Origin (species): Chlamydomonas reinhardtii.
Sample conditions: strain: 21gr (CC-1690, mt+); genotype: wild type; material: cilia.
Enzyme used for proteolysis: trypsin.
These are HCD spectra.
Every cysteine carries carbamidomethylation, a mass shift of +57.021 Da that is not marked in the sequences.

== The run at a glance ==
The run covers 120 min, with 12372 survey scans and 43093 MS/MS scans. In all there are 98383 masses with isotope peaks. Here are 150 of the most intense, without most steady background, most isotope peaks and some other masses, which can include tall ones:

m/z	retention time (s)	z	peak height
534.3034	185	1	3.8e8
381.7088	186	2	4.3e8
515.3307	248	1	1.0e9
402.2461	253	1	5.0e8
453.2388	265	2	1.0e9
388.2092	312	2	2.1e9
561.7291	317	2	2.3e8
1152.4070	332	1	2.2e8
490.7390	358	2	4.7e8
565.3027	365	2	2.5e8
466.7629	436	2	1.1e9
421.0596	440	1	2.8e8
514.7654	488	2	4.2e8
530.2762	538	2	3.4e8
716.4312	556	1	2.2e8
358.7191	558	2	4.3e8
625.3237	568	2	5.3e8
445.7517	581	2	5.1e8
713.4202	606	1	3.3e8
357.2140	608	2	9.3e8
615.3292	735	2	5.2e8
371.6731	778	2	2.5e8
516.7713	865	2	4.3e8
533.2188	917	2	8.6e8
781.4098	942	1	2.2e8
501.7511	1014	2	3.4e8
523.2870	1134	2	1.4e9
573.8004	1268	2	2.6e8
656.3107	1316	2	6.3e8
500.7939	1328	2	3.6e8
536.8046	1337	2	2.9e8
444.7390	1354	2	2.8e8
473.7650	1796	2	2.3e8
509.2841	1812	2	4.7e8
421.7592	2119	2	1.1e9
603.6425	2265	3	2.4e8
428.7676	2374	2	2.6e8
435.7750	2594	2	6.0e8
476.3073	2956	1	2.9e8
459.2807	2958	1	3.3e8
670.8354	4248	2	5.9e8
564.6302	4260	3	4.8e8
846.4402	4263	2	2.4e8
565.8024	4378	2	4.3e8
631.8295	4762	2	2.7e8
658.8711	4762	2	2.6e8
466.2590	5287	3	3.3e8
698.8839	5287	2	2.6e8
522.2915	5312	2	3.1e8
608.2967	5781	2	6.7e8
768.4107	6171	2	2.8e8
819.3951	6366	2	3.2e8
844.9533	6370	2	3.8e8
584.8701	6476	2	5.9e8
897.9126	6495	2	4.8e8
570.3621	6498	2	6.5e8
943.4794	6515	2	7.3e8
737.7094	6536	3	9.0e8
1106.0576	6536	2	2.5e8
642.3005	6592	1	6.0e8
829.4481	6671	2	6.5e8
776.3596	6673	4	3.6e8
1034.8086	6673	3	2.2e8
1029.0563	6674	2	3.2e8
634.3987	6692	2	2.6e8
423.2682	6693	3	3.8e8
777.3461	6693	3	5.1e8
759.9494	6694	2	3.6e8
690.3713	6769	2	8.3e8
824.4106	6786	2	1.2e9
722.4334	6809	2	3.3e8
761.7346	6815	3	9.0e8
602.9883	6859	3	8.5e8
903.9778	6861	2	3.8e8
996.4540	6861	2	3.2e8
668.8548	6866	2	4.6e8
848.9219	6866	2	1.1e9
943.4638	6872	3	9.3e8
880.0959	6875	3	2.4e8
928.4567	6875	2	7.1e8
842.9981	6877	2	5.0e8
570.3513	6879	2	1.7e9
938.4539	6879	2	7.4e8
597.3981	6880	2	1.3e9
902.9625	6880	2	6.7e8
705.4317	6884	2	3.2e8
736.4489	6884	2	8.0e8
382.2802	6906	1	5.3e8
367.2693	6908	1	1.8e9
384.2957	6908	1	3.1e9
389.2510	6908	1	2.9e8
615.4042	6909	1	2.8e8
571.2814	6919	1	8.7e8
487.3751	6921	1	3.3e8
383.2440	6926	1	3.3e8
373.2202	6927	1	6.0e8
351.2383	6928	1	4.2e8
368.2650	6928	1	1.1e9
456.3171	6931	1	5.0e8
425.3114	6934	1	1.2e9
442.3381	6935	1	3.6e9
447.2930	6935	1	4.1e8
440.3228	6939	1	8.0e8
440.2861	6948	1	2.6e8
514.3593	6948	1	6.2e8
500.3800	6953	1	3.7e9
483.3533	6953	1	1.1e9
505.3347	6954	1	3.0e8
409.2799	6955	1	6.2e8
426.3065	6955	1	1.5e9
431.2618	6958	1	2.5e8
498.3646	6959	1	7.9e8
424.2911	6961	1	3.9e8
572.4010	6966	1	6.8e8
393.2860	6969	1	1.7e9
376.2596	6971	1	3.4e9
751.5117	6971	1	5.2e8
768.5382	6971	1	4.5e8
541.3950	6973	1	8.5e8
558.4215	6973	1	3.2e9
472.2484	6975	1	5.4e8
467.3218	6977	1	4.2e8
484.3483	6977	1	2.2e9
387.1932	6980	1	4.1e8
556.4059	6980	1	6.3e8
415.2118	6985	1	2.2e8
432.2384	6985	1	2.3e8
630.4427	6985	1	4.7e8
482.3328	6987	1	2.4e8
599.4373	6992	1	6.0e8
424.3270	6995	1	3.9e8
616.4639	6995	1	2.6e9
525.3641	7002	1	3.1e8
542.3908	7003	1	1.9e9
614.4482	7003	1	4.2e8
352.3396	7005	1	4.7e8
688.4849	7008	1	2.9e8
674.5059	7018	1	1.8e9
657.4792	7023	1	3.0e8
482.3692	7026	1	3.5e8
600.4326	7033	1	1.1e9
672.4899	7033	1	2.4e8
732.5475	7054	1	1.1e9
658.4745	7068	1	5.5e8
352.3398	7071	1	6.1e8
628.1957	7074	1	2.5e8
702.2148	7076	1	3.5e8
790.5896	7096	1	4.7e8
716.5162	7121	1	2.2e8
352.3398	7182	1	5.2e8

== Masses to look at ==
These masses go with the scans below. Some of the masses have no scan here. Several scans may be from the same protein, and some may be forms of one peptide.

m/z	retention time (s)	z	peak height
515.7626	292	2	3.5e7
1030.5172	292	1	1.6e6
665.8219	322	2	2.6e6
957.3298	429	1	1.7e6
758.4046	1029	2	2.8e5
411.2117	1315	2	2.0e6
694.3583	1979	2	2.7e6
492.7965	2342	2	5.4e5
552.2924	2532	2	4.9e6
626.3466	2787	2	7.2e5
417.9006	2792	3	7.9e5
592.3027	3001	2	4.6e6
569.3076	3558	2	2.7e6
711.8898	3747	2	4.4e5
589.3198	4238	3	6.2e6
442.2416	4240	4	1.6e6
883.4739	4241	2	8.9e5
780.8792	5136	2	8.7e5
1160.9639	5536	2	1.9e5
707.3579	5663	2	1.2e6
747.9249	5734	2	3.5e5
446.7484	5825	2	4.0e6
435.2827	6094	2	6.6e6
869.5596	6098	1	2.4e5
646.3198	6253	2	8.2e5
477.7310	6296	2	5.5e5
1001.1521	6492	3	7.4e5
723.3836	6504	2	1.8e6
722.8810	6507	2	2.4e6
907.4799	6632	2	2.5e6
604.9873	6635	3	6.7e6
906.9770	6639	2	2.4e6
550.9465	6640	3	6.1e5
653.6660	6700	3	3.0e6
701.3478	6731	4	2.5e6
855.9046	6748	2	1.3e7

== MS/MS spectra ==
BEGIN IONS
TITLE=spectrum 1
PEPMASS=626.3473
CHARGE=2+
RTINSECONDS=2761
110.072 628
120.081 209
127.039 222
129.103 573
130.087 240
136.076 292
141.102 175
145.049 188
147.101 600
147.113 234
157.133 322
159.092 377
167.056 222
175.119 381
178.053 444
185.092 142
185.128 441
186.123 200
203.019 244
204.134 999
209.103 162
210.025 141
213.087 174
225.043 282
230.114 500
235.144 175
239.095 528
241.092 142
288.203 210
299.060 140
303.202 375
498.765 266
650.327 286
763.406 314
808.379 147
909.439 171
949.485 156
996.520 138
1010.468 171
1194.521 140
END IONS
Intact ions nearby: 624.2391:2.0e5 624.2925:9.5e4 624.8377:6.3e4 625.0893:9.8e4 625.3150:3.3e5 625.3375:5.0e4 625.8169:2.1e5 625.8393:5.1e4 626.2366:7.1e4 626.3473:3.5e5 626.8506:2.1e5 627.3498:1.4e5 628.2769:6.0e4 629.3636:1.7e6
Fragment ions: [(147.113, "y1 +K"), (204.134, "y2 +G"), (303.202, "y3 +V"), (996.520, "y8"), (498.765, "y8²⁺"), (185.128, "b2 +AL"), (650.327, "b6"), (763.406, "b7 +L"), (949.485, "b8 +W"), (129.103, "y1-H2O"), (130.087, "y1-NH3"), (186.123, "y2-H2O"), (157.133, "a2"), (209.103, "int. AH"), (110.072, "imm. H"), (159.092, "imm. W")]
Best hit: ALAHQELWVGK
Estimated confidence: almost certain
Source protein: Nuclear gene (Q39605)

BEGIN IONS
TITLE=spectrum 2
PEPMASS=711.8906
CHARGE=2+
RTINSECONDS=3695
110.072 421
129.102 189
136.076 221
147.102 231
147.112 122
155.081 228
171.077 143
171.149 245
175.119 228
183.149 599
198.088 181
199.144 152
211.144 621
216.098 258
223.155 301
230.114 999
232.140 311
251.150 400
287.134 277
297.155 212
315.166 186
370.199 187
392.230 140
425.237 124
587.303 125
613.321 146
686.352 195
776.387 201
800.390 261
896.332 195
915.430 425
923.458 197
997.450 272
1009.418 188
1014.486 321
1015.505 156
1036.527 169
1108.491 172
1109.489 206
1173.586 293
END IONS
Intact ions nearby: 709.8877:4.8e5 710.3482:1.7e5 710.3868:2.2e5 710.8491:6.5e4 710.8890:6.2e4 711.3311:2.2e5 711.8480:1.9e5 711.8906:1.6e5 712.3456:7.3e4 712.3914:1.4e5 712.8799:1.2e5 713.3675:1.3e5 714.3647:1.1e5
Fragment ions: [(175.119, "y1 +R"), (232.140, "y2 +G"), (686.352, "y8"), (800.390, "y10 +GG"), (915.430, "y11 +D"), (1014.486, "y12 +V"), (199.144, "b2 +VV"), (171.149, "a2"), (198.088, "int. GSA-H2O"), (216.098, "int. GSA"), (230.114, "int. SAA"), (287.134, "int. GSAA"), (425.237, "int. PIVD")]
Best hit: VVPIVDGGPGSAAAGR
Estimated confidence: highly likely
Source protein: Cyclic nucleotide-binding domain-containing protein (CHLRE_01g069837v5, A0A2K3E8I9)

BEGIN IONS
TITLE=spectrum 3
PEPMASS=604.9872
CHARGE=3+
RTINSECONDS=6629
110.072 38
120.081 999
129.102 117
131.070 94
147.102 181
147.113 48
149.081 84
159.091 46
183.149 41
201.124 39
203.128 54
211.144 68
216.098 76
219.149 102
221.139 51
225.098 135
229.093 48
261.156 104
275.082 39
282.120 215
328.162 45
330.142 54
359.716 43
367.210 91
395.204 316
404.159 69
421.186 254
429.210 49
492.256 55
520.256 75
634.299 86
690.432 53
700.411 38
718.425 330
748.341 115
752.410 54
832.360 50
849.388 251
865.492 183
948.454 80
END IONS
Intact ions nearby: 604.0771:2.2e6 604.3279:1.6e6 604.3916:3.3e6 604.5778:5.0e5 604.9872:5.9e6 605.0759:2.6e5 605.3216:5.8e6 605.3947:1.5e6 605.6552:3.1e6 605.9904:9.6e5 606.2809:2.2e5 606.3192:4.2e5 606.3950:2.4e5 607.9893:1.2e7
Fragment ions: [(147.113, "y1 +K"), (261.156, "y2 +N"), (421.186, "y3 +C"), (520.256, "y4 +V"), (634.299, "y5 +N"), (748.341, "y6 +N"), (849.388, "y7 +T"), (948.454, "y8 +V"), (225.098, "b2 +SH"), (282.120, "b3 +G"), (395.204, "b4 +I"), (492.256, "b5 +P"), (718.425, "b7 +LL"), (359.716, "b7²⁺"), (865.492, "b8 +F"), (129.102, "y1-H2O"), (404.159, "y3-NH3"), (832.360, "y7-NH3"), (700.411, "b7-H2O"), (367.210, "a4"), (690.432, "a7"), (183.149, "int. IP-CO"), (201.124, "int. VT"), (211.144, "int. IP"), (216.098, "int. TN"), (229.093, "int. NN"), (275.082, "int. CN"), (328.162, "int. NNV"), (330.142, "int. TNN"), (429.210, "int. VTNN"), (110.072, "imm. H"), (120.081, "imm. F")]
Best hit: SHGIPLLFVTNNVCNK
Estimated confidence: almost certain
Source protein: Nuclear gene (Q39605)

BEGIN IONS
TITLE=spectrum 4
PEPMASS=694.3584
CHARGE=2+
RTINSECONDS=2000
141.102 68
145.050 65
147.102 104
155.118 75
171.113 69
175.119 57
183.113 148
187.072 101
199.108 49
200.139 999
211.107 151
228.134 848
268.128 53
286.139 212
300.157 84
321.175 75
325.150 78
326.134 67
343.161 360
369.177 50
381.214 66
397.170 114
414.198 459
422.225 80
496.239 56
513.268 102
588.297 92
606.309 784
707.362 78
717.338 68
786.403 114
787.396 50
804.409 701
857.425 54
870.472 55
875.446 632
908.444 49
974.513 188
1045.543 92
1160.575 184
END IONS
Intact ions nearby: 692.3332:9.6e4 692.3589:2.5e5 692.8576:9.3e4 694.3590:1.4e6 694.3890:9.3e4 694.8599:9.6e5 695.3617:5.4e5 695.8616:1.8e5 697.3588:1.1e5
Fragment ions: [(321.175, "y3 +SSK"), (422.225, "y4 +T"), (606.309, "y6 +PS"), (707.362, "y7 +T"), (804.409, "y8 +P"), (875.446, "y9 +A"), (974.513, "y10 +V"), (1045.543, "y11 +A"), (1160.575, "y12 +D"), (228.134, "b2 +NL"), (343.161, "b3 +D"), (414.198, "b4 +A"), (513.268, "b5 +V"), (588.297, "y6-H2O"), (786.403, "y8-H2O"), (857.425, "y9-H2O"), (211.107, "b2-NH3"), (325.150, "b3-H2O"), (326.134, "b3-NH3"), (397.170, "b4-NH3"), (496.239, "b5-NH3"), (200.139, "a2"), (171.113, "int. AV"), (187.072, "int. DA"), (199.108, "int. PT"), (286.139, "int. DAV"), (300.157, "int. LDA")]
Best hit: NLDAVAPTPSTSSK
Estimated confidence: almost certain
Source protein: Nuclear gene (Q39605)

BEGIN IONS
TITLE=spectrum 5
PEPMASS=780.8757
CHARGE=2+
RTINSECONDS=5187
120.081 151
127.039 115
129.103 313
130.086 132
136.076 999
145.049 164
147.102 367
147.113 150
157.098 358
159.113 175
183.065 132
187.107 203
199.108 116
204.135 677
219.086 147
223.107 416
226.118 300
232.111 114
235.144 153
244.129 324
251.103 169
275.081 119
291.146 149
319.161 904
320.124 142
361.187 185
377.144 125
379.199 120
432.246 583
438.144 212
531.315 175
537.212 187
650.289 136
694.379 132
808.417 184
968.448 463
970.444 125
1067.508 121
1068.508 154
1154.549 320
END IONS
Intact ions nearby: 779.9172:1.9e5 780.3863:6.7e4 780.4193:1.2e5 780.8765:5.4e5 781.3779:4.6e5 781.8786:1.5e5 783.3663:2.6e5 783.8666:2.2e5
Fragment ions: [(147.113, "y1 +K"), (204.135, "y2 +G"), (319.161, "y3 +N[Deamidated]"), (432.246, "y4 +L"), (531.315, "y5 +V"), (694.379, "y6 +Y"), (808.417, "y7 +N"), (968.448, "y8 +C"), (1067.508, "y9 +V"), (1154.549, "y10 +S"), (157.098, "b2 +VG"), (244.129, "b3 +S"), (130.086, "y1-NH3"), (187.107, "y2-NH3"), (226.118, "b3-H2O"), (129.103, "a2"), (223.107, "int. SY-CO"), (251.103, "int. SY"), (275.081, "int. CN"), (438.144, "int. CNY"), (537.212, "int. VCNY"), (136.076, "imm. Y"), (1068.508, "y9 isotope")]
Best hit: VGSYSVCNYVLN[Deamidated]GK
Estimated confidence: almost certain
Source protein: Pherophorin domain-containing protein (CHLRE_11g468359v5, A0A2K3D849)

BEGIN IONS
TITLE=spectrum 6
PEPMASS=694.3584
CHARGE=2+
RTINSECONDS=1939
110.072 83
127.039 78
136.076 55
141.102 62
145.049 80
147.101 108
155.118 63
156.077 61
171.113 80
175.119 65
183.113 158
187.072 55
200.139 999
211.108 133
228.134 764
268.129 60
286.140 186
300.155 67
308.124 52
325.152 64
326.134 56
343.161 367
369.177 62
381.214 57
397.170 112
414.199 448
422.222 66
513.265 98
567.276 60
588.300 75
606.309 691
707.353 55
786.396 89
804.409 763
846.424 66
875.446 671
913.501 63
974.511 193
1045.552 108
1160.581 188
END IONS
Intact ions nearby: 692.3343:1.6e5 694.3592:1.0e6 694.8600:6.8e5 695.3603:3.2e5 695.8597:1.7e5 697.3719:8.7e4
Same precursor as scan 4. Recurring here: that scan's y4, y6, y7, y8, y9, y10, y11 and y12.
Fragment ions: [(422.222, "y4"), (606.309, "y6 +PS"), (707.353, "y7 +T"), (804.409, "y8 +P"), (875.446, "y9 +A"), (974.511, "y10 +V"), (1045.552, "y11 +A"), (1160.581, "y12 +D"), (228.134, "b2 +NL"), (343.161, "b3 +D"), (414.199, "b4 +A"), (513.265, "b5 +V"), (588.300, "y6-H2O"), (786.396, "y8-H2O"), (211.108, "b2-NH3"), (325.152, "b3-H2O"), (326.134, "b3-NH3"), (397.170, "b4-NH3"), (567.276, "b6-NH3"), (200.139, "a2"), (171.113, "int. AV"), (187.072, "int. DA"), (286.140, "int. DAV"), (300.155, "int. LDA")]
Best hit: NLDAVAPTPSTSSK
Estimated confidence: almost certain
Source protein: Nuclear gene (Q39605)

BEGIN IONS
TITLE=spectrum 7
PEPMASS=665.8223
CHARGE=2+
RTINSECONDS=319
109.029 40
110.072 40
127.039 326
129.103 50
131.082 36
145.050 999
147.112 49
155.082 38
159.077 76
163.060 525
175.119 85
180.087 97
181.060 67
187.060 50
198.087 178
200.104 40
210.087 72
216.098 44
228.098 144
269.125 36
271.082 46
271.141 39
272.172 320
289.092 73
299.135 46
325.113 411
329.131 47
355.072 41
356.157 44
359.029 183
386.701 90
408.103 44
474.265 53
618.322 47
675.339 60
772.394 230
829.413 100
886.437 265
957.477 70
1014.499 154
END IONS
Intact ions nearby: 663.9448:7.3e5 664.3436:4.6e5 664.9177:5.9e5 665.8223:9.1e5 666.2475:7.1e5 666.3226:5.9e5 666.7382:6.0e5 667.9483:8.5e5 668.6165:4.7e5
Fragment ions: [(147.112, "y1 +K"), (474.265, "y6"), (618.322, "y8 +GS"), (675.339, "y9 +G"), (772.394, "y10 +P"), (386.701, "y10²⁺"), (829.413, "y11 +G"), (886.437, "y12 +G"), (957.477, "y13 +A"), (1014.499, "y14 +G"), (159.077, "b2 +AS"), (129.103, "y1-H2O"), (228.098, "b3-H2O"), (299.135, "b4-H2O"), (356.157, "b5-H2O"), (131.082, "a2"), (198.087, "int. SAG-H2O"), (200.104, "int. AGA"), (216.098, "int. SAG"), (269.125, "int. GGPG"), (271.141, "int. GGGV")]
Best hit: ASSAGAGGPGGSGGGGVK
Estimated confidence: almost certain
Source protein: Cyclic nucleotide-binding domain-containing protein (CHLRE_01g069837v5, A0A2K3E8I9)

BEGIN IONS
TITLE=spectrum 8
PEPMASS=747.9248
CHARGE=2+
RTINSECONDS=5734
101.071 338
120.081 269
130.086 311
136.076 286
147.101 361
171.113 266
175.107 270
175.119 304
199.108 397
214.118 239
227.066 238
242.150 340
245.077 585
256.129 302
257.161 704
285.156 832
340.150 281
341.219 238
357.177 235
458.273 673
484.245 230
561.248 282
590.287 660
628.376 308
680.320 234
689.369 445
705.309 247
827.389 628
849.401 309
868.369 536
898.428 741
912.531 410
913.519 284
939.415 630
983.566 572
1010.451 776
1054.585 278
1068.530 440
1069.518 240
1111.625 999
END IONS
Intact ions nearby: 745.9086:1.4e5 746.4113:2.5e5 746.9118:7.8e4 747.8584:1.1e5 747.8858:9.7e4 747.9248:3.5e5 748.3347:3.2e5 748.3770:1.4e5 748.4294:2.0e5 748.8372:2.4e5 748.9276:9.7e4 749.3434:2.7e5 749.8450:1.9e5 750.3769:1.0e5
Fragment ions: [(175.119, "y1 +R"), (458.273, "y4 +PVS"), (628.376, "y6 +GL"), (912.531, "y9 +GNI"), (983.566, "y10 +A"), (1111.625, "y12 +GA"), (214.118, "b3 +VGG"), (285.156, "b4 +A"), (257.161, "a4")]
Best hit: VGGAVGAAGNIGLPVSR
Estimated confidence: almost certain
Source protein: Cyclic nucleotide-binding domain-containing protein (CHLRE_01g069837v5, A0A2K3E8I9)
Likely co-fragmented peptide: LDPTGLAFTTESSR/2 at m/z 747.88, with y6 680.320, y7 827.389, y8 898.428, y10 1068.530

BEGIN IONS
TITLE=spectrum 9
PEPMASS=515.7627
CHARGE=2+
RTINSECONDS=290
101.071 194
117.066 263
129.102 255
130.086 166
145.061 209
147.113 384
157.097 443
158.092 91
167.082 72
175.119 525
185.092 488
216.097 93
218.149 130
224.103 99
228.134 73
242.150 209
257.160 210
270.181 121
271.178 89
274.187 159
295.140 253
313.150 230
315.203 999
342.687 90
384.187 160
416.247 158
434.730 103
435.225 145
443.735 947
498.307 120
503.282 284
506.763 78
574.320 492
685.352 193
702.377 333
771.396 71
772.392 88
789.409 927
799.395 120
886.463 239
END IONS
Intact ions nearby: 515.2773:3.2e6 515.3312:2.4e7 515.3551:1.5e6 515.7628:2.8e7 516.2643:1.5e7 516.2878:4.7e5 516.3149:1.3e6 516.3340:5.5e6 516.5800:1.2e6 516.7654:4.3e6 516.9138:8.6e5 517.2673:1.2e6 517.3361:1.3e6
Fragment ions: [(147.113, "y1 +K"), (218.149, "y2 +A"), (315.203, "y3 +P"), (416.247, "y4 +T"), (503.282, "y5 +S"), (574.320, "y6 +A"), (702.377, "y7 +Q"), (789.409, "y8 +S"), (886.463, "y9 +P"), (443.735, "y9²⁺"), (145.061, "b2 +GS"), (129.102, "y1-H2O"), (130.086, "y1-NH3"), (685.352, "y7-NH3"), (342.687, "y7-H2O²⁺"), (771.396, "y8-H2O"), (434.730, "y9-H2O²⁺"), (435.225, "y9-NH3²⁺"), (224.103, "b3-H2O"), (117.066, "a2"), (157.097, "int. SP-CO"), (167.082, "int. SP-H2O"), (185.092, "int. SP"), (216.097, "int. SQ"), (295.140, "int. PSQ-H2O"), (313.150, "int. PSQ"), (384.187, "int. PSQA"), (101.071, "imm. Q")]
Best hit: GSPSQASTPAK
Estimated confidence: almost certain
Source protein: Nuclear gene (Q39605)

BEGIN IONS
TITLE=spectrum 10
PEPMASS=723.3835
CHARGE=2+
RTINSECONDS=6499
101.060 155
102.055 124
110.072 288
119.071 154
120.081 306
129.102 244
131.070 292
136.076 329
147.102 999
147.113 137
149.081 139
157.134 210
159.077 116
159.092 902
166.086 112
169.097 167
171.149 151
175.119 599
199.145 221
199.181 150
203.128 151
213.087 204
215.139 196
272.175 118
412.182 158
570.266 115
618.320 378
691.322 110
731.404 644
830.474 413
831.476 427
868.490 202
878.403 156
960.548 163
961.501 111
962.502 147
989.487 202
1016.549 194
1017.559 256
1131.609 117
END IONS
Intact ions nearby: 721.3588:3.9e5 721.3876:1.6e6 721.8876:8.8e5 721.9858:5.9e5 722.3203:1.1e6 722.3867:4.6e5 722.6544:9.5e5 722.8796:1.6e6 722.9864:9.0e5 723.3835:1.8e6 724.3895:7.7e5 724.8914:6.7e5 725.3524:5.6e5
Fragment ions: [(175.119, "y1 +R"), (618.320, "y5"), (731.404, "y6 +I"), (830.474, "y7 +V"), (1016.549, "y8 +W"), (412.182, "b5-NH3"), (129.102, "a2"), (159.092, "imm. W"), (831.476, "y7 isotope"), (1017.559, "y8 isotope")]
Best hit: VGTGNWVITLNDR at M+1
Estimated confidence: highly likely
Source protein: Pherophorin domain-containing protein (CHLRE_11g468359v5, A0A2K3D849)

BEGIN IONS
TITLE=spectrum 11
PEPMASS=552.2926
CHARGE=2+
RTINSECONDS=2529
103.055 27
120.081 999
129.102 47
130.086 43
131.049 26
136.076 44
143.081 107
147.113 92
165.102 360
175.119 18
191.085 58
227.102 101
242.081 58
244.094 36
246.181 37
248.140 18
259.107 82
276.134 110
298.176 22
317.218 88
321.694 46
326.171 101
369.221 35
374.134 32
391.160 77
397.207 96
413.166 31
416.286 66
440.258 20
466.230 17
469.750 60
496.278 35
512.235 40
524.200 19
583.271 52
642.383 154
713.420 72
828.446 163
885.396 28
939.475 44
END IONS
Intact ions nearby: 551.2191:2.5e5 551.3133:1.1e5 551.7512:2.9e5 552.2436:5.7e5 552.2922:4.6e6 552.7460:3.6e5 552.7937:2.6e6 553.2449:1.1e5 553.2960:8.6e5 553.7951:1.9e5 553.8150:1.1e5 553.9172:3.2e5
Fragment ions: [(147.113, "y1 +K"), (246.181, "y2 +V"), (317.218, "y3 +A"), (416.286, "y4 +V"), (642.383, "y6 +PE"), (321.694, "y6²⁺"), (713.420, "y7 +A"), (828.446, "y8 +D"), (276.134, "b2 +FQ"), (391.160, "b3 +D"), (129.102, "y1-H2O"), (130.086, "y1-NH3"), (469.750, "y9-H2O²⁺"), (259.107, "b2-NH3"), (374.134, "b3-NH3"), (248.140, "a2"), (227.102, "int. PE"), (244.094, "int. QD"), (326.171, "int. PEV"), (397.207, "int. APEV"), (413.166, "int. DAPE"), (496.278, "int. PEVAV"), (120.081, "imm. F")]
Best hit: FQDAPEVAVK
Estimated confidence: almost certain
Source protein: Nuclear gene (Q39605)

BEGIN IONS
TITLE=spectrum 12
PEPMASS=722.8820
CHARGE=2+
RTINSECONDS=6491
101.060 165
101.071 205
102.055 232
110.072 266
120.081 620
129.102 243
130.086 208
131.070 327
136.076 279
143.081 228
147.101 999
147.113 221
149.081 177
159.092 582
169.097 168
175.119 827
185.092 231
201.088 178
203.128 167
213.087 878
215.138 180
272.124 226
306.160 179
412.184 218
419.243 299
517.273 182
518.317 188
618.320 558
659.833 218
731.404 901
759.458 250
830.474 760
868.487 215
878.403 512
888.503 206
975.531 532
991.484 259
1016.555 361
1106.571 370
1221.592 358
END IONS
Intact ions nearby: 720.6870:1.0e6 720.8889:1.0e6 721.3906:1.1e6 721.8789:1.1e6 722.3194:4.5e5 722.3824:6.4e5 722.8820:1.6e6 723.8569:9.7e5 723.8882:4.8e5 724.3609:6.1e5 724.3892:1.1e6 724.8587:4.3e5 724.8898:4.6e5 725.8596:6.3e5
Fragment ions: [(175.119, "y1 +R"), (517.273, "y4 +LND"), (618.320, "y5 +T"), (731.404, "y6 +I"), (830.474, "y7 +V"), (1016.555, "y8 +W"), (412.184, "b5-NH3"), (129.102, "a2"), (159.092, "imm. W")]
Best hit: VGTGNWVITLNDR
Estimated confidence: almost certain
Source protein: Pherophorin domain-containing protein (CHLRE_11g468359v5, A0A2K3D849)
Likely co-fragmented peptide: GAPDMSEQLVLMR/2 at m/z 723.86, with y2 306.160, y3 419.243, y6 759.458, y7 888.503, y8 975.531, y9 1106.571, y10 1221.592

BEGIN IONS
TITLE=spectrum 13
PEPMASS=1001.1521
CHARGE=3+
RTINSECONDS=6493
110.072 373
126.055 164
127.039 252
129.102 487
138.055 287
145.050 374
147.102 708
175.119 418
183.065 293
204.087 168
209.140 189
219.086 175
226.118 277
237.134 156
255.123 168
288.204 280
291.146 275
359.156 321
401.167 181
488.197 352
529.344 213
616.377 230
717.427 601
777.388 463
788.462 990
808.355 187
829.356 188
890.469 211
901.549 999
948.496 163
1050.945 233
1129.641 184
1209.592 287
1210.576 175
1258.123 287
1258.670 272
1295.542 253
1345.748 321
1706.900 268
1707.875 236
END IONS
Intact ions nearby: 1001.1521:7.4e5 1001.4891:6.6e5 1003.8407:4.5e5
Fragment ions: [(175.119, "y1 +R"), (288.204, "y2 +L"), (529.344, "y5 +GAL"), (616.377, "y6 +S"), (717.427, "y7 +T"), (788.462, "y8 +A"), (901.549, "y9 +L"), (1129.641, "y11 +EV"), (1345.748, "y13 +SE"), (1706.900, "y16 +PTY"), (359.156, "b3 +DKD"), (488.197, "b4 +E"), (401.167, "b7²⁺ +PDT"), (1295.542, "b11"), (1050.945, "b18²⁺"), (226.118, "b2-H2O"), (110.072, "imm. H")]
Best hit: DKDEPDTNKHDPTYSEEVLATSGALLR
Estimated confidence: almost certain
Source protein: Nuclear gene (Q39605)

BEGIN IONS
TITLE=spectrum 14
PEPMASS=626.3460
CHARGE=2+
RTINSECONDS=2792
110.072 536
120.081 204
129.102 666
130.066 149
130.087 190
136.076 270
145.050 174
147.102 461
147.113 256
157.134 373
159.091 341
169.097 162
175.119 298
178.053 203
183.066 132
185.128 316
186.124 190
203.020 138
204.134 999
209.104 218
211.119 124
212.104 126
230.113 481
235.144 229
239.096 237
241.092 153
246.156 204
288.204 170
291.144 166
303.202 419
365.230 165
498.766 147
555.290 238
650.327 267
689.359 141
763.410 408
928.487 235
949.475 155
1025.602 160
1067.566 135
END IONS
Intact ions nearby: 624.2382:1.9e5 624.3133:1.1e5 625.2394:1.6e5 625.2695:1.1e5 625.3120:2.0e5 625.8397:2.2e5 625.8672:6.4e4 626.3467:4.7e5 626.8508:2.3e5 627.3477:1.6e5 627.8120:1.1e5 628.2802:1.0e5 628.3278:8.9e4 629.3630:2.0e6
The same precursor as scan 1. The peaks in common include that scan's b2, b6, b7, y1, y2, y3 and y8²⁺.
Fragment ions: [(147.113, "y1 +K"), (204.134, "y2 +G"), (303.202, "y3 +V"), (498.766, "y8²⁺"), (1067.566, "y9 +A"), (185.128, "b2 +AL"), (650.327, "b6"), (763.410, "b7 +L"), (129.102, "y1-H2O"), (130.087, "y1-NH3"), (186.124, "y2-H2O"), (157.134, "a2"), (209.104, "int. AH"), (110.072, "imm. H"), (159.091, "imm. W")]
Best hit: ALAHQELWVGK
Estimated confidence: almost certain
Source protein: Nuclear gene (Q39605)

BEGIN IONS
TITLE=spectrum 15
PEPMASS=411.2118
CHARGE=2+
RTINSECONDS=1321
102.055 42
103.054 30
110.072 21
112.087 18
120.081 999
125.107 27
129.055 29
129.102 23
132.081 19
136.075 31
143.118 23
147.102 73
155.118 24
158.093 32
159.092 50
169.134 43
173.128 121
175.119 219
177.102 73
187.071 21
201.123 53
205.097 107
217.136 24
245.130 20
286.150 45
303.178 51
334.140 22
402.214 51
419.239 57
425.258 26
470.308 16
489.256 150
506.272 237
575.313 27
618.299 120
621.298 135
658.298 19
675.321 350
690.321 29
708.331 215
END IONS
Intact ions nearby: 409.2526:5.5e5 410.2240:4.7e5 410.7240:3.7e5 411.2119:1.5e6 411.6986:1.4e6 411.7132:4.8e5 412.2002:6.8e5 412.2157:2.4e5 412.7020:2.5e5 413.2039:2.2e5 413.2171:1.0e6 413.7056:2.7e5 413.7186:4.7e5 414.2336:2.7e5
Fragment ions: [(175.119, "y1 +R"), (419.239, "y3 +PF"), (506.272, "y4 +S"), (621.298, "y5 +D"), (708.331, "y6 +S"), (201.123, "b2 +LS"), (158.093, "y1-NH3"), (402.214, "y3-NH3"), (690.321, "y6-H2O"), (173.128, "a2"), (217.136, "int. PF-CO"), (245.130, "int. PF"), (112.087, "imm. R-NH3"), (120.081, "imm. F")]
Best hit: LSDSPFR
Estimated confidence: almost certain
Source protein: Pherophorin domain-containing protein (CHLRE_11g468359v5, A0A2K3D849)

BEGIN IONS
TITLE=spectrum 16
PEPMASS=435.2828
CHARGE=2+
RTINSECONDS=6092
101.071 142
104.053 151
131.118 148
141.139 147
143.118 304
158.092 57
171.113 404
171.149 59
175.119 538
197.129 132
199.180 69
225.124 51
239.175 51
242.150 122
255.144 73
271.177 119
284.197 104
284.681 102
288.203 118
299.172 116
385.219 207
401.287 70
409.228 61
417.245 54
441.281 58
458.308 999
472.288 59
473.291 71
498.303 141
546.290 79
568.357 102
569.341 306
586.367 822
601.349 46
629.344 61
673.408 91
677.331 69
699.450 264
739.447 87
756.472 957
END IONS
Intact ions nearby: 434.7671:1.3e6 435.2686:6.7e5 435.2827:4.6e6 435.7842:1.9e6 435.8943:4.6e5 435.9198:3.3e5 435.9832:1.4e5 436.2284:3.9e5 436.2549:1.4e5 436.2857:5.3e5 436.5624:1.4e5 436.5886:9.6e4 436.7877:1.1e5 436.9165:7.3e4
Fragment ions: [(175.119, "y1 +R"), (288.203, "y2 +L"), (401.287, "y3 +L"), (458.308, "y4 +G"), (586.367, "y5 +Q"), (699.450, "y6 +L"), (756.472, "y7 +G"), (171.113, "b2 +LG"), (284.197, "b3 +L"), (158.092, "y1-NH3"), (271.177, "y2-NH3"), (441.281, "y4-NH3"), (569.341, "y5-NH3"), (739.447, "y7-NH3"), (143.118, "a2"), (242.150, "int. LQ"), (299.172, "int. GLQ"), (101.071, "imm. Q")]
Best hit: LGLQGLLR
Estimated confidence: almost certain
Source protein: Nuclear gene (Q39605)

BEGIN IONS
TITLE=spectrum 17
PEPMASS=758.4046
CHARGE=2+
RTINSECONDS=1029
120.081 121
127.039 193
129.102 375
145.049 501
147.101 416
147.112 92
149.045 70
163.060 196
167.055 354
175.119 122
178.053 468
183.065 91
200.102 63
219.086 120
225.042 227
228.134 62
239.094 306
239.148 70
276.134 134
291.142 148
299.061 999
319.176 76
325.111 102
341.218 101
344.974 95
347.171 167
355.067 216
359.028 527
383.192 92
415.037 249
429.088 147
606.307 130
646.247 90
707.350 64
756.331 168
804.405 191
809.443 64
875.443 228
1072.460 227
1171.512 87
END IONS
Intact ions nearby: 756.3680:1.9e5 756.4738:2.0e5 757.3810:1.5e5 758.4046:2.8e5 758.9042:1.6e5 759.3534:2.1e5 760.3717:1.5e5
Compared with scan 4, this peptide measures about 128.09 Da heavier. Recurring here: scan 4's y6, y7, y8 and y9.
Fragment ions: [(147.112, "y1 +K"), (606.307, "y6"), (707.350, "y7 +T"), (804.405, "y8 +P"), (875.443, "y9 +A"), (809.443, "b8"), (129.102, "y1-H2O")]
Best hit: KNLDAVAPTPSTSSK
Estimated confidence: highly likely
Source protein: Nuclear gene (Q39605)

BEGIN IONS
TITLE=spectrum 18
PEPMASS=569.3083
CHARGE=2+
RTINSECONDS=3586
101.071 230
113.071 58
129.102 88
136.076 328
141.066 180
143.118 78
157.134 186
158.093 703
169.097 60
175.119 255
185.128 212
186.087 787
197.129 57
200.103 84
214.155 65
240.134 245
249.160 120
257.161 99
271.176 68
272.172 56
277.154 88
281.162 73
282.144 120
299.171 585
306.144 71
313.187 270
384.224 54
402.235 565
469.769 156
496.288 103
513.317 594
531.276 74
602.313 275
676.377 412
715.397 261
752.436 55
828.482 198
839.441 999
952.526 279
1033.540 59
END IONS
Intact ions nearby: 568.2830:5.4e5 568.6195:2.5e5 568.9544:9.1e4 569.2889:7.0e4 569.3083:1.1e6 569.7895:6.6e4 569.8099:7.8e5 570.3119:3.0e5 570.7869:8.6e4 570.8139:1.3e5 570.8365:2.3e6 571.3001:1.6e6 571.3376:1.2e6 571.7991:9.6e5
Fragment ions: [(175.119, "y1 +R"), (513.317, "y5"), (257.161, "y5²⁺"), (676.377, "y6 +Y"), (839.441, "y7 +Y"), (952.526, "y8 +I"), (186.087, "b2 +NA"), (299.171, "b3 +I"), (496.288, "y5-NH3"), (281.162, "b3-H2O"), (282.144, "b3-NH3"), (158.093, "a2"), (271.176, "a3"), (157.134, "int. AI-CO"), (169.097, "int. PA"), (185.128, "int. AI"), (240.134, "int. PAA"), (249.160, "int. IY-CO"), (277.154, "int. IY"), (136.076, "imm. Y")]
Best hit: NAIYYPAAVR
Estimated confidence: almost certain
Source protein: Nuclear gene (Q39605)

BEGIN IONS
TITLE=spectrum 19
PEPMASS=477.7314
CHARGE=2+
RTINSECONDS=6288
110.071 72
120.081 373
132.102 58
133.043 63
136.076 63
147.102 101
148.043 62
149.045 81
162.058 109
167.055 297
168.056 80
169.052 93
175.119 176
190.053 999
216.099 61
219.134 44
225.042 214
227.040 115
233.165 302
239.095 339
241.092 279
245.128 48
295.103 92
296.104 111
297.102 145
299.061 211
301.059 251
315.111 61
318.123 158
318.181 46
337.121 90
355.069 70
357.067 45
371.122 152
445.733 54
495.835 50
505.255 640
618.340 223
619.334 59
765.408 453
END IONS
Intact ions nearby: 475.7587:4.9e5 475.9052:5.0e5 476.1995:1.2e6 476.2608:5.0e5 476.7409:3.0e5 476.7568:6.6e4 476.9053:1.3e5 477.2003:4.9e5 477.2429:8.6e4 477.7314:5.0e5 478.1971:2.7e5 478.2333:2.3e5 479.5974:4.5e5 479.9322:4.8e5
Fragment ions: [(175.119, "y1 +R"), (505.255, "y4 +GLC"), (618.340, "y5 +I"), (765.408, "y6 +F"), (190.053, "b1 +[Acetyl]-M[Oxidation]"), (337.121, "b2 +F"), (318.123, "y2-NH3"), (162.058, "a1"), (445.733, "parent-CH4SO²⁺"), (318.181, "int. FIG"), (120.081, "imm. F"), (133.043, "imm. C(cam)")]
Best hit: [Acetyl]-M[Oxidation]FIGLCR
Estimated confidence: almost certain
Source protein: Nuclear gene (Q39605)

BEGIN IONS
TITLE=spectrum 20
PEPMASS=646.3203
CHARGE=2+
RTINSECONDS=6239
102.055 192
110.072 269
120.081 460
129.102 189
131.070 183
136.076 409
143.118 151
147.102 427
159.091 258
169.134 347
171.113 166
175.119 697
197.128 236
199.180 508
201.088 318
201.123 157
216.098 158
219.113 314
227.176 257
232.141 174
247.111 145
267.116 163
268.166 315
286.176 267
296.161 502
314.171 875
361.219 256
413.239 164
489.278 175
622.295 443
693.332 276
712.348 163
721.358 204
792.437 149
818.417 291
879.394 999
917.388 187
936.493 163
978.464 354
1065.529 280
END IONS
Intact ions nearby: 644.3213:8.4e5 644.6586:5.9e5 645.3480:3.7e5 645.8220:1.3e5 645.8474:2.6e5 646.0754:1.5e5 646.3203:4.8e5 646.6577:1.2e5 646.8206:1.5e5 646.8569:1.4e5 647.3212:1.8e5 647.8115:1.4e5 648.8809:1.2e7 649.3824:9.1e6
Fragment ions: [(175.119, "y1 +R"), (232.141, "y2 +G"), (693.332, "y6"), (879.394, "y8 +GE"), (978.464, "y9 +V"), (201.088, "b2 +[Acetyl]-GT"), (314.171, "b3 +L"), (413.239, "b4 +V"), (296.161, "b3-H2O"), (286.176, "a3"), (102.055, "imm. E"), (159.091, "imm. W")]
Best hit: [Acetyl]-GTLVGESTSWGR
Estimated confidence: almost certain
Source protein: Cyclic nucleotide-binding domain-containing protein (CHLRE_01g069837v5, A0A2K3E8I9)

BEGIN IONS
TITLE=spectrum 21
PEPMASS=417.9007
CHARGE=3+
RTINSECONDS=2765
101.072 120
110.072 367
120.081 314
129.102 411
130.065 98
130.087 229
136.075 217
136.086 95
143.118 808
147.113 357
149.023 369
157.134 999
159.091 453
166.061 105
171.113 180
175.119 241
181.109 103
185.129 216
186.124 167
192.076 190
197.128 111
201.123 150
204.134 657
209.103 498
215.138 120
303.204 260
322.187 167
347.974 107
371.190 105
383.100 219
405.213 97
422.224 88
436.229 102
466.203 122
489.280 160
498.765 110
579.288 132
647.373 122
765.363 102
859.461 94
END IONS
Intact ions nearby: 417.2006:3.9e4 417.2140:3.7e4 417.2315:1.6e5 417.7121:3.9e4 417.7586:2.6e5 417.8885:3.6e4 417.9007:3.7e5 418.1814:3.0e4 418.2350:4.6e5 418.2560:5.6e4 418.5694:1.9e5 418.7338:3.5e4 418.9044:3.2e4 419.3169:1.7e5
The same neutral mass as scan 1, in a different charge state and at about the same time. Recurring here: that scan's b2, y1, y2, y3 and y8²⁺.
Fragment ions: [(147.113, "y1 +K"), (204.134, "y2 +G"), (303.204, "y3 +V"), (489.280, "y4 +W"), (859.461, "y7 +QEL"), (498.765, "y8²⁺ +H"), (185.129, "b2 +AL"), (129.102, "y1-H2O"), (130.087, "y1-NH3"), (186.124, "y2-H2O"), (157.134, "a2"), (181.109, "int. AH-CO"), (209.103, "int. AH"), (322.187, "int. LAH"), (371.190, "int. QEL"), (466.203, "int. AHQE"), (101.072, "imm. Q"), (110.072, "imm. H"), (159.091, "imm. W")]
Best hit: ALAHQELWVGK
Estimated confidence: almost certain
Source protein: Nuclear gene (Q39605)

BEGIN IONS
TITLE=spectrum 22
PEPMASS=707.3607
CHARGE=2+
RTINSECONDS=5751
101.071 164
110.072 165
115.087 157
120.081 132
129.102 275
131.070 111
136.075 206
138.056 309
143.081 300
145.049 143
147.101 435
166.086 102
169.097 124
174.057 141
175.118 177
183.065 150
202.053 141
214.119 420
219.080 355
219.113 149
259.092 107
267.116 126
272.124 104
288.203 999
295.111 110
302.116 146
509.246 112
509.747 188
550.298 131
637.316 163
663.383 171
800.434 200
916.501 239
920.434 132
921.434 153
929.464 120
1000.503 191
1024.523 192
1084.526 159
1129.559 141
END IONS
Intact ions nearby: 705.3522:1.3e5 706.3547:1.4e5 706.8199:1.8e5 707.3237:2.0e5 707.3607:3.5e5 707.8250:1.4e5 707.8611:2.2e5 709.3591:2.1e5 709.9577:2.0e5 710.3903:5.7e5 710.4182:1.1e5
Fragment ions: [(175.118, "y1 +R"), (288.203, "y2 +L"), (550.298, "y4 +FD"), (663.383, "y5 +L"), (800.434, "y6 +H"), (1000.503, "y8 +AE"), (1129.559, "y9 +E"), (143.081, "b2 +AA"), (214.119, "b3 +A"), (115.087, "a2"), (272.124, "int. AAE"), (110.072, "imm. H"), (120.081, "imm. F")]
Best hit: AAAAEAEHLFDLR
Estimated confidence: almost certain
Source protein: Nuclear gene (Q39605)

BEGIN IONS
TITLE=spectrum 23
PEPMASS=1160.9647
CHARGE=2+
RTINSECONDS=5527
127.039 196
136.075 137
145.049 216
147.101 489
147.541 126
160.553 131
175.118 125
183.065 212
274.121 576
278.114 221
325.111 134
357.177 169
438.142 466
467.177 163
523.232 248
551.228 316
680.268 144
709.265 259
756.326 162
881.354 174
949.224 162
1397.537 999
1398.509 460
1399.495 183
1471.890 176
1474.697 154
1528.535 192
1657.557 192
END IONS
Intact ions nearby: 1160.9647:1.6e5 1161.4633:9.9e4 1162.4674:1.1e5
Fragment ions: [(467.177, "y3 +CCK"), (709.265, "y5 +NQ"), (881.354, "y7 +AT"), (1397.537, "y12"), (1528.535, "y13 +M"), (274.121, "b2 +IC"), (551.228, "b4 +YN"), (523.232, "a4"), (357.177, "int. NIE"), (438.142, "int. CYN"), (136.075, "imm. Y")]
Best hit: ICYNIEMPGCSDATNQCCK
Estimated confidence: highly likely
Source protein: Pherophorin domain-containing protein (CHLRE_11g468359v5, A0A2K3D849)

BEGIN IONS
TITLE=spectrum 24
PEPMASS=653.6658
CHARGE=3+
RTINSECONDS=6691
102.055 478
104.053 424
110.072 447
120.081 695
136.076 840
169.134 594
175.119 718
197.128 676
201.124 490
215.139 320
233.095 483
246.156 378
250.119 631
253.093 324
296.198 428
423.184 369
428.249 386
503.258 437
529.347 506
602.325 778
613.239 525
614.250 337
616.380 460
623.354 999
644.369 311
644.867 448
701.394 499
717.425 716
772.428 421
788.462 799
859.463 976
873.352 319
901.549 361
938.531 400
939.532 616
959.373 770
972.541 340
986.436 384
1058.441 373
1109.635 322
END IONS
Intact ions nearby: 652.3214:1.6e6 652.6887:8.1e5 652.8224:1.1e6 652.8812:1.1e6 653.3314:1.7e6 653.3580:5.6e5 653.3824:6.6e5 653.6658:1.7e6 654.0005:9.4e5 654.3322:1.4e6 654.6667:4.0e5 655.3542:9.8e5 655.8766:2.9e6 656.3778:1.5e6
Against scan 13, this peptide measures about 1042.46 Da lighter. The peaks in common include that scan's y1, y5, y6, y7, y8 and y9.
Fragment ions: [(175.119, "y1 +R"), (529.347, "y5"), (616.380, "y6 +S"), (717.425, "y7 +T"), (788.462, "y8 +A"), (901.549, "y9 +L"), (253.093, "b2 +HD"), (614.250, "b5 +PTY"), (959.373, "b8 +SEE"), (1058.441, "b9 +V"), (102.055, "imm. E"), (110.072, "imm. H"), (136.076, "imm. Y")]
Best hit: HDPTYSEEVLATSGALLR
Estimated confidence: almost certain
Source protein: Nuclear gene (Q39605)

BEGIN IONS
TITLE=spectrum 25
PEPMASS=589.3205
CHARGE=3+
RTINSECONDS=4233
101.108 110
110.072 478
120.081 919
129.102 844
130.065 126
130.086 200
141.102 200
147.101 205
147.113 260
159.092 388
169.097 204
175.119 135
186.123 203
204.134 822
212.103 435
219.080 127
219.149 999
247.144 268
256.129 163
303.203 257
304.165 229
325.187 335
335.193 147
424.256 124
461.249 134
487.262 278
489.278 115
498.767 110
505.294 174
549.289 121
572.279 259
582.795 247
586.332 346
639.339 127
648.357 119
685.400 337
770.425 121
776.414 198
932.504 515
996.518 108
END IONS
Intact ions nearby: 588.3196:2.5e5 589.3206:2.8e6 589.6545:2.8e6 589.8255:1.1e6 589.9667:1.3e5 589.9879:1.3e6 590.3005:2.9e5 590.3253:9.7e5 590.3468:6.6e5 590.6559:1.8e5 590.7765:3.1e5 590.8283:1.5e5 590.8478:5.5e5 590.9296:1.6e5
Compared with scan 21, the neutral mass is about 514.26 Da heavier. Recurring here: that scan's y1, y2, y3, y4 and y8²⁺.
Fragment ions: [(147.113, "y1 +K"), (204.134, "y2 +G"), (303.203, "y3 +V"), (489.278, "y4 +W"), (996.518, "y8"), (498.767, "y8²⁺"), (770.425, "b8"), (582.795, "b11²⁺ +HQE"), (639.339, "b12²⁺ +L"), (129.102, "y1-H2O"), (130.086, "y1-NH3"), (186.123, "y2-H2O"), (101.108, "a1"), (256.129, "int. PAS"), (110.072, "imm. H"), (159.092, "imm. W")]
Best hit: KPASMALAHQELWVGK
Estimated confidence: highly likely
Source protein: Nuclear gene (Q39605)
Likely co-fragmented peptide: FVGVQVDVTSK/2 at m/z 589.83, with b2 247.144, b3 304.165, y3 335.193, y5 549.289, y6 648.357, y7 776.414, y9 932.504

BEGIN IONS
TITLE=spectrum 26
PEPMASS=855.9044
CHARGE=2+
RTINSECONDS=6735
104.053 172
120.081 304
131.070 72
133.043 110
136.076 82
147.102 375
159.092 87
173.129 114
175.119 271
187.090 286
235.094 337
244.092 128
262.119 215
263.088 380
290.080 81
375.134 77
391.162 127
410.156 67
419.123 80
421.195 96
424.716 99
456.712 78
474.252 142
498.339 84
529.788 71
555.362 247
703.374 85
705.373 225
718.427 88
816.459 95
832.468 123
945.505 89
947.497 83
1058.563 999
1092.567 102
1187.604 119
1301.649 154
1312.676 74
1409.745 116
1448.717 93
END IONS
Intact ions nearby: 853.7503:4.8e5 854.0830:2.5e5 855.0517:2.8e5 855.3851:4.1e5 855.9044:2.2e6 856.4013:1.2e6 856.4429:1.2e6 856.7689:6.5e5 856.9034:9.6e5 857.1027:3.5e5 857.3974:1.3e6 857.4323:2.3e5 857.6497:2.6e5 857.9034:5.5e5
Fragment ions: [(175.119, "y1 +R"), (498.339, "y4 +PLI"), (555.362, "y5 +G"), (718.427, "y6 +Y"), (832.468, "y7 +N"), (1058.563, "y9 +PE"), (529.788, "y9²⁺"), (1187.604, "y10 +E"), (1301.649, "y11 +N"), (1448.717, "y12 +F"), (263.088, "b2 +MM"), (410.156, "b3 +F"), (235.094, "a2"), (244.092, "int. NE"), (262.119, "int. FN"), (391.162, "int. FNE"), (104.053, "imm. M"), (120.081, "imm. F"), (136.076, "imm. Y")]
Best hit: MMFNEPENYGPLIR
Estimated confidence: almost certain
Source protein: Nuclear gene (Q39605)

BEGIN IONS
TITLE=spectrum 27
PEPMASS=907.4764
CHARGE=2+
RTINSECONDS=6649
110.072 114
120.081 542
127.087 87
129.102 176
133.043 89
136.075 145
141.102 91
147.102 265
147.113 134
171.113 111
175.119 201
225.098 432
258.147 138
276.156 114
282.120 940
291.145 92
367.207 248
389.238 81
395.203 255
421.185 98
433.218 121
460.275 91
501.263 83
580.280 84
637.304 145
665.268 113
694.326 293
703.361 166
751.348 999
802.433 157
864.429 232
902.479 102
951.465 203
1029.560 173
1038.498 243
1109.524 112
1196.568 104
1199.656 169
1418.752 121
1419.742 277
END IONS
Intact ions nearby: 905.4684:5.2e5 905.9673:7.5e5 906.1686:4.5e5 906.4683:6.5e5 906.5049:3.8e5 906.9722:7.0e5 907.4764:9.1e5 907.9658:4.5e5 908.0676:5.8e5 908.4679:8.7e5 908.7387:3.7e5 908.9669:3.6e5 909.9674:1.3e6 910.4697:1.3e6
Fragment ions: [(147.113, "y1 +K"), (421.185, "y3 +CN"), (1418.752, "y12"), (225.098, "b2 +SH"), (282.120, "b3 +G"), (395.203, "b4 +I"), (129.102, "y1-H2O"), (367.207, "a4"), (110.072, "imm. H"), (120.081, "imm. F"), (133.043, "imm. C(cam)")]
Best hit: SHGIPLLFVTNNVCNK at M+1
Estimated confidence: more likely than not
Source protein: Nuclear gene (Q39605), if the peptide is right

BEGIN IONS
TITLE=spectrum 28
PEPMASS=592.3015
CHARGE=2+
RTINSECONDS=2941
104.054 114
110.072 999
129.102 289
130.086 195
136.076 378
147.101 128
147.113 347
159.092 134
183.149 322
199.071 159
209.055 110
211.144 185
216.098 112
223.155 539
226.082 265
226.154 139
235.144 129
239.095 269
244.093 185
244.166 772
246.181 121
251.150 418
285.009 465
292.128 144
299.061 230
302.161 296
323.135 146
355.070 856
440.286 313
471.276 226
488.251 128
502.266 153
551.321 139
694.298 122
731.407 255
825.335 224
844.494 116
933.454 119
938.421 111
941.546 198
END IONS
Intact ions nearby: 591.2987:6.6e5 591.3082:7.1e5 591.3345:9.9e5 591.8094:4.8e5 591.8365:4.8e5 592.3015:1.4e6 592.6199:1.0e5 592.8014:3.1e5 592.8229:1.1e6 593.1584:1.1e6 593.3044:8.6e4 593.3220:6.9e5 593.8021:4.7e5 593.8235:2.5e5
Fragment ions: [(147.113, "y1 +K"), (246.181, "y2 +V"), (933.454, "y8"), (251.150, "b2 +HL"), (694.298, "b6"), (825.335, "b7 +M"), (938.421, "b8 +L"), (129.102, "y1-H2O"), (130.086, "y1-NH3"), (223.155, "a2"), (104.054, "imm. M"), (110.072, "imm. H")]
Best hit: HLCPDAMLVK
Estimated confidence: almost certain
Source protein: Nuclear gene (Q39605)
Likely co-fragmented peptide: ENPLYQPVPK/2 at m/z 592.82, with b2 244.093, y2 244.166, y4 440.286, y6 731.407, y7 844.494, y8 941.546

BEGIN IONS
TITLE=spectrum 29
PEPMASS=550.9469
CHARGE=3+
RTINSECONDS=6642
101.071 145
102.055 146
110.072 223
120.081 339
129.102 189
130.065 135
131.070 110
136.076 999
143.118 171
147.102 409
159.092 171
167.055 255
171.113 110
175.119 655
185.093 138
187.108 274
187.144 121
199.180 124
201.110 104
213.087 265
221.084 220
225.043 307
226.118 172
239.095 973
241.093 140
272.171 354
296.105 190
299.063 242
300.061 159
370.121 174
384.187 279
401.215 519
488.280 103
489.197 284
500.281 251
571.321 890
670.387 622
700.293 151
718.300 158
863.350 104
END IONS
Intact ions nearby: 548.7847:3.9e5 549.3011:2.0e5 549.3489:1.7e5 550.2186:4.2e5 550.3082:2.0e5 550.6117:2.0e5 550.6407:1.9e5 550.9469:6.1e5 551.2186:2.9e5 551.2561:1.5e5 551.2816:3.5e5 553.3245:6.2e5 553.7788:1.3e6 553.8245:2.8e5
Fragment ions: [(175.119, "y1 +R"), (401.215, "y3 +PE"), (201.110, "y3²⁺"), (500.281, "y4 +V"), (571.321, "y5 +A"), (670.387, "y6 +V"), (718.300, "b6"), (384.187, "y3-NH3"), (213.087, "b2-NH3"), (700.293, "b6-H2O"), (863.350, "b7-H2O"), (101.071, "a1"), (143.118, "int. VA-CO"), (171.113, "int. VA"), (489.197, "int. PDFE"), (102.055, "imm. E"), (120.081, "imm. F"), (136.076, "imm. Y")]
Best hit: QTPDFEYVVAVPER at M+1
Estimated confidence: highly likely
Source protein: Nuclear gene (Q39605)

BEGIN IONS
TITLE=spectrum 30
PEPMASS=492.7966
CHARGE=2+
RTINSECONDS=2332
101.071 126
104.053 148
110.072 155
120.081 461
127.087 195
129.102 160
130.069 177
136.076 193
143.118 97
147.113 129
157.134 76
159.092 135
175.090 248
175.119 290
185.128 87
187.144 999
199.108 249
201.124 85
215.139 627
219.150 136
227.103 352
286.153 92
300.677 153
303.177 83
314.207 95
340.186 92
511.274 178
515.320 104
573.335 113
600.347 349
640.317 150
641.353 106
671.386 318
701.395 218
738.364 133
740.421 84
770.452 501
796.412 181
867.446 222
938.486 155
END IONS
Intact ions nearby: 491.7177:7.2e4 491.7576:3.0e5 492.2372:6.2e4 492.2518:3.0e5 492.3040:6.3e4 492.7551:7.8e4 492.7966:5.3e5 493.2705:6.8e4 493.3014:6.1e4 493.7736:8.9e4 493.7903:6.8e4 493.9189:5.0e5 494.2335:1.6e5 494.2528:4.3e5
Fragment ions: [(175.119, "y1 +R"), (600.347, "y5"), (300.677, "y5²⁺"), (671.386, "y6 +A"), (770.452, "y7 +V"), (215.139, "b2 +TL"), (314.207, "b3 +V"), (187.144, "a2"), (101.071, "imm. Q")]
Best hit: TLVAPQSIR
Estimated confidence: almost certain
Source protein: Cyclic nucleotide-binding domain-containing protein (CHLRE_01g069837v5, A0A2K3E8I9)

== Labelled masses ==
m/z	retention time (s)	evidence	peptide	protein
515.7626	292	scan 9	GSPSQASTPAK	Nuclear gene (Q39605)
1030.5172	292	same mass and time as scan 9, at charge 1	GSPSQASTPAK	Nuclear gene (Q39605)
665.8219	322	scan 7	ASSAGAGGPGGSGGGGVK	Cyclic nucleotide-binding domain-containing protein (A0A2K3E8I9)
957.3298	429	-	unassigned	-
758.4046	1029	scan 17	KNLDAVAPTPSTSSK	Nuclear gene (Q39605)
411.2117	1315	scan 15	LSDSPFR	Pherophorin domain-containing protein (A0A2K3D849)
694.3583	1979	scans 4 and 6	NLDAVAPTPSTSSK	Nuclear gene (Q39605)
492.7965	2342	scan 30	TLVAPQSIR	Cyclic nucleotide-binding domain-containing protein (A0A2K3E8I9)
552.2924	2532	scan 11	FQDAPEVAVK	Nuclear gene (Q39605)
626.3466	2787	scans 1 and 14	ALAHQELWVGK	Nuclear gene (Q39605)
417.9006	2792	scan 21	ALAHQELWVGK	Nuclear gene (Q39605)
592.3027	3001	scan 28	HLCPDAMLVK	Nuclear gene (Q39605)
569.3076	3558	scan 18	NAIYYPAAVR	Nuclear gene (Q39605)
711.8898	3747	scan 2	VVPIVDGGPGSAAAGR	Cyclic nucleotide-binding domain-containing protein (A0A2K3E8I9)
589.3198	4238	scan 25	KPASMALAHQELWVGK	Nuclear gene (Q39605)
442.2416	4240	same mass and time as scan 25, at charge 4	KPASMALAHQELWVGK	Nuclear gene (Q39605)
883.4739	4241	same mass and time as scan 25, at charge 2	KPASMALAHQELWVGK	Nuclear gene (Q39605)
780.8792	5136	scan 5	VGSYSVCNYVLN[Deamidated]GK	Pherophorin domain-containing protein (A0A2K3D849)
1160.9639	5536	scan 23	ICYNIEMPGCSDATNQCCK	Pherophorin domain-containing protein (A0A2K3D849)
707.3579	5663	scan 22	AAAAEAEHLFDLR	Nuclear gene (Q39605)
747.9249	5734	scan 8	VGGAVGAAGNIGLPVSR	Cyclic nucleotide-binding domain-containing protein (A0A2K3E8I9)
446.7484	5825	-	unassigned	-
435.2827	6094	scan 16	LGLQGLLR	Nuclear gene (Q39605)
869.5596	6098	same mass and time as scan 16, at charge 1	LGLQGLLR	Nuclear gene (Q39605)
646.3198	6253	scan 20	[Acetyl]-GTLVGESTSWGR	Cyclic nucleotide-binding domain-containing protein (A0A2K3E8I9)
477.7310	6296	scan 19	[Acetyl]-M[Oxidation]FIGLCR	Nuclear gene (Q39605)
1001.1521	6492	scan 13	DKDEPDTNKHDPTYSEEVLATSGALLR	Nuclear gene (Q39605)
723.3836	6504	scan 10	VGTGNWVITLNDR at M+1	Pherophorin domain-containing protein (A0A2K3D849)
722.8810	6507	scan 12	VGTGNWVITLNDR	Pherophorin domain-containing protein (A0A2K3D849)
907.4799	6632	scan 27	SHGIPLLFVTNNVCNK at M+1 (uncertain)	Nuclear gene (Q39605), if the peptide is right
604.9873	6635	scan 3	SHGIPLLFVTNNVCNK	Nuclear gene (Q39605)
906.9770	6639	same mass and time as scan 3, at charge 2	SHGIPLLFVTNNVCNK	Nuclear gene (Q39605)
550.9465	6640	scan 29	QTPDFEYVVAVPER at M+1	Nuclear gene (Q39605)
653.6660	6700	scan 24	HDPTYSEEVLATSGALLR	Nuclear gene (Q39605)
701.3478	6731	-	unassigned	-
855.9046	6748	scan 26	MMFNEPENYGPLIR	Nuclear gene (Q39605)

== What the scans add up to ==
- Scans 1, 3, 4, 6, 9, 11, 13, 14, 16, 17, 18, 19, 21, 22, 24, 25, 26, 28 and 29: 16 peptides of Nuclear gene (Q39605). These scans cover residues 1-7, 10-35, 56-68, 104-117, 122-158, 171-184, 275-284, 292-307, 311-328 and 361-376 of its 432 residues. Scan 27 may belong here too.
- Scans 2, 7, 8, 20 and 30: 5 peptides of Cyclic nucleotide-binding domain-containing protein (CHLRE_01g069837v5, A0A2K3E8I9). These scans cover residues 2-13, 974-982, 1053-1069, 1104-1121 and 1251-1266 of its 1581 residues.
- Scans 5, 10, 12, 15 and 23: 4 peptides of Pherophorin domain-containing protein (CHLRE_11g468359v5, A0A2K3D849). These scans cover residues 79-97, 547-553, 645-657 and 668-681 of its 704 residues.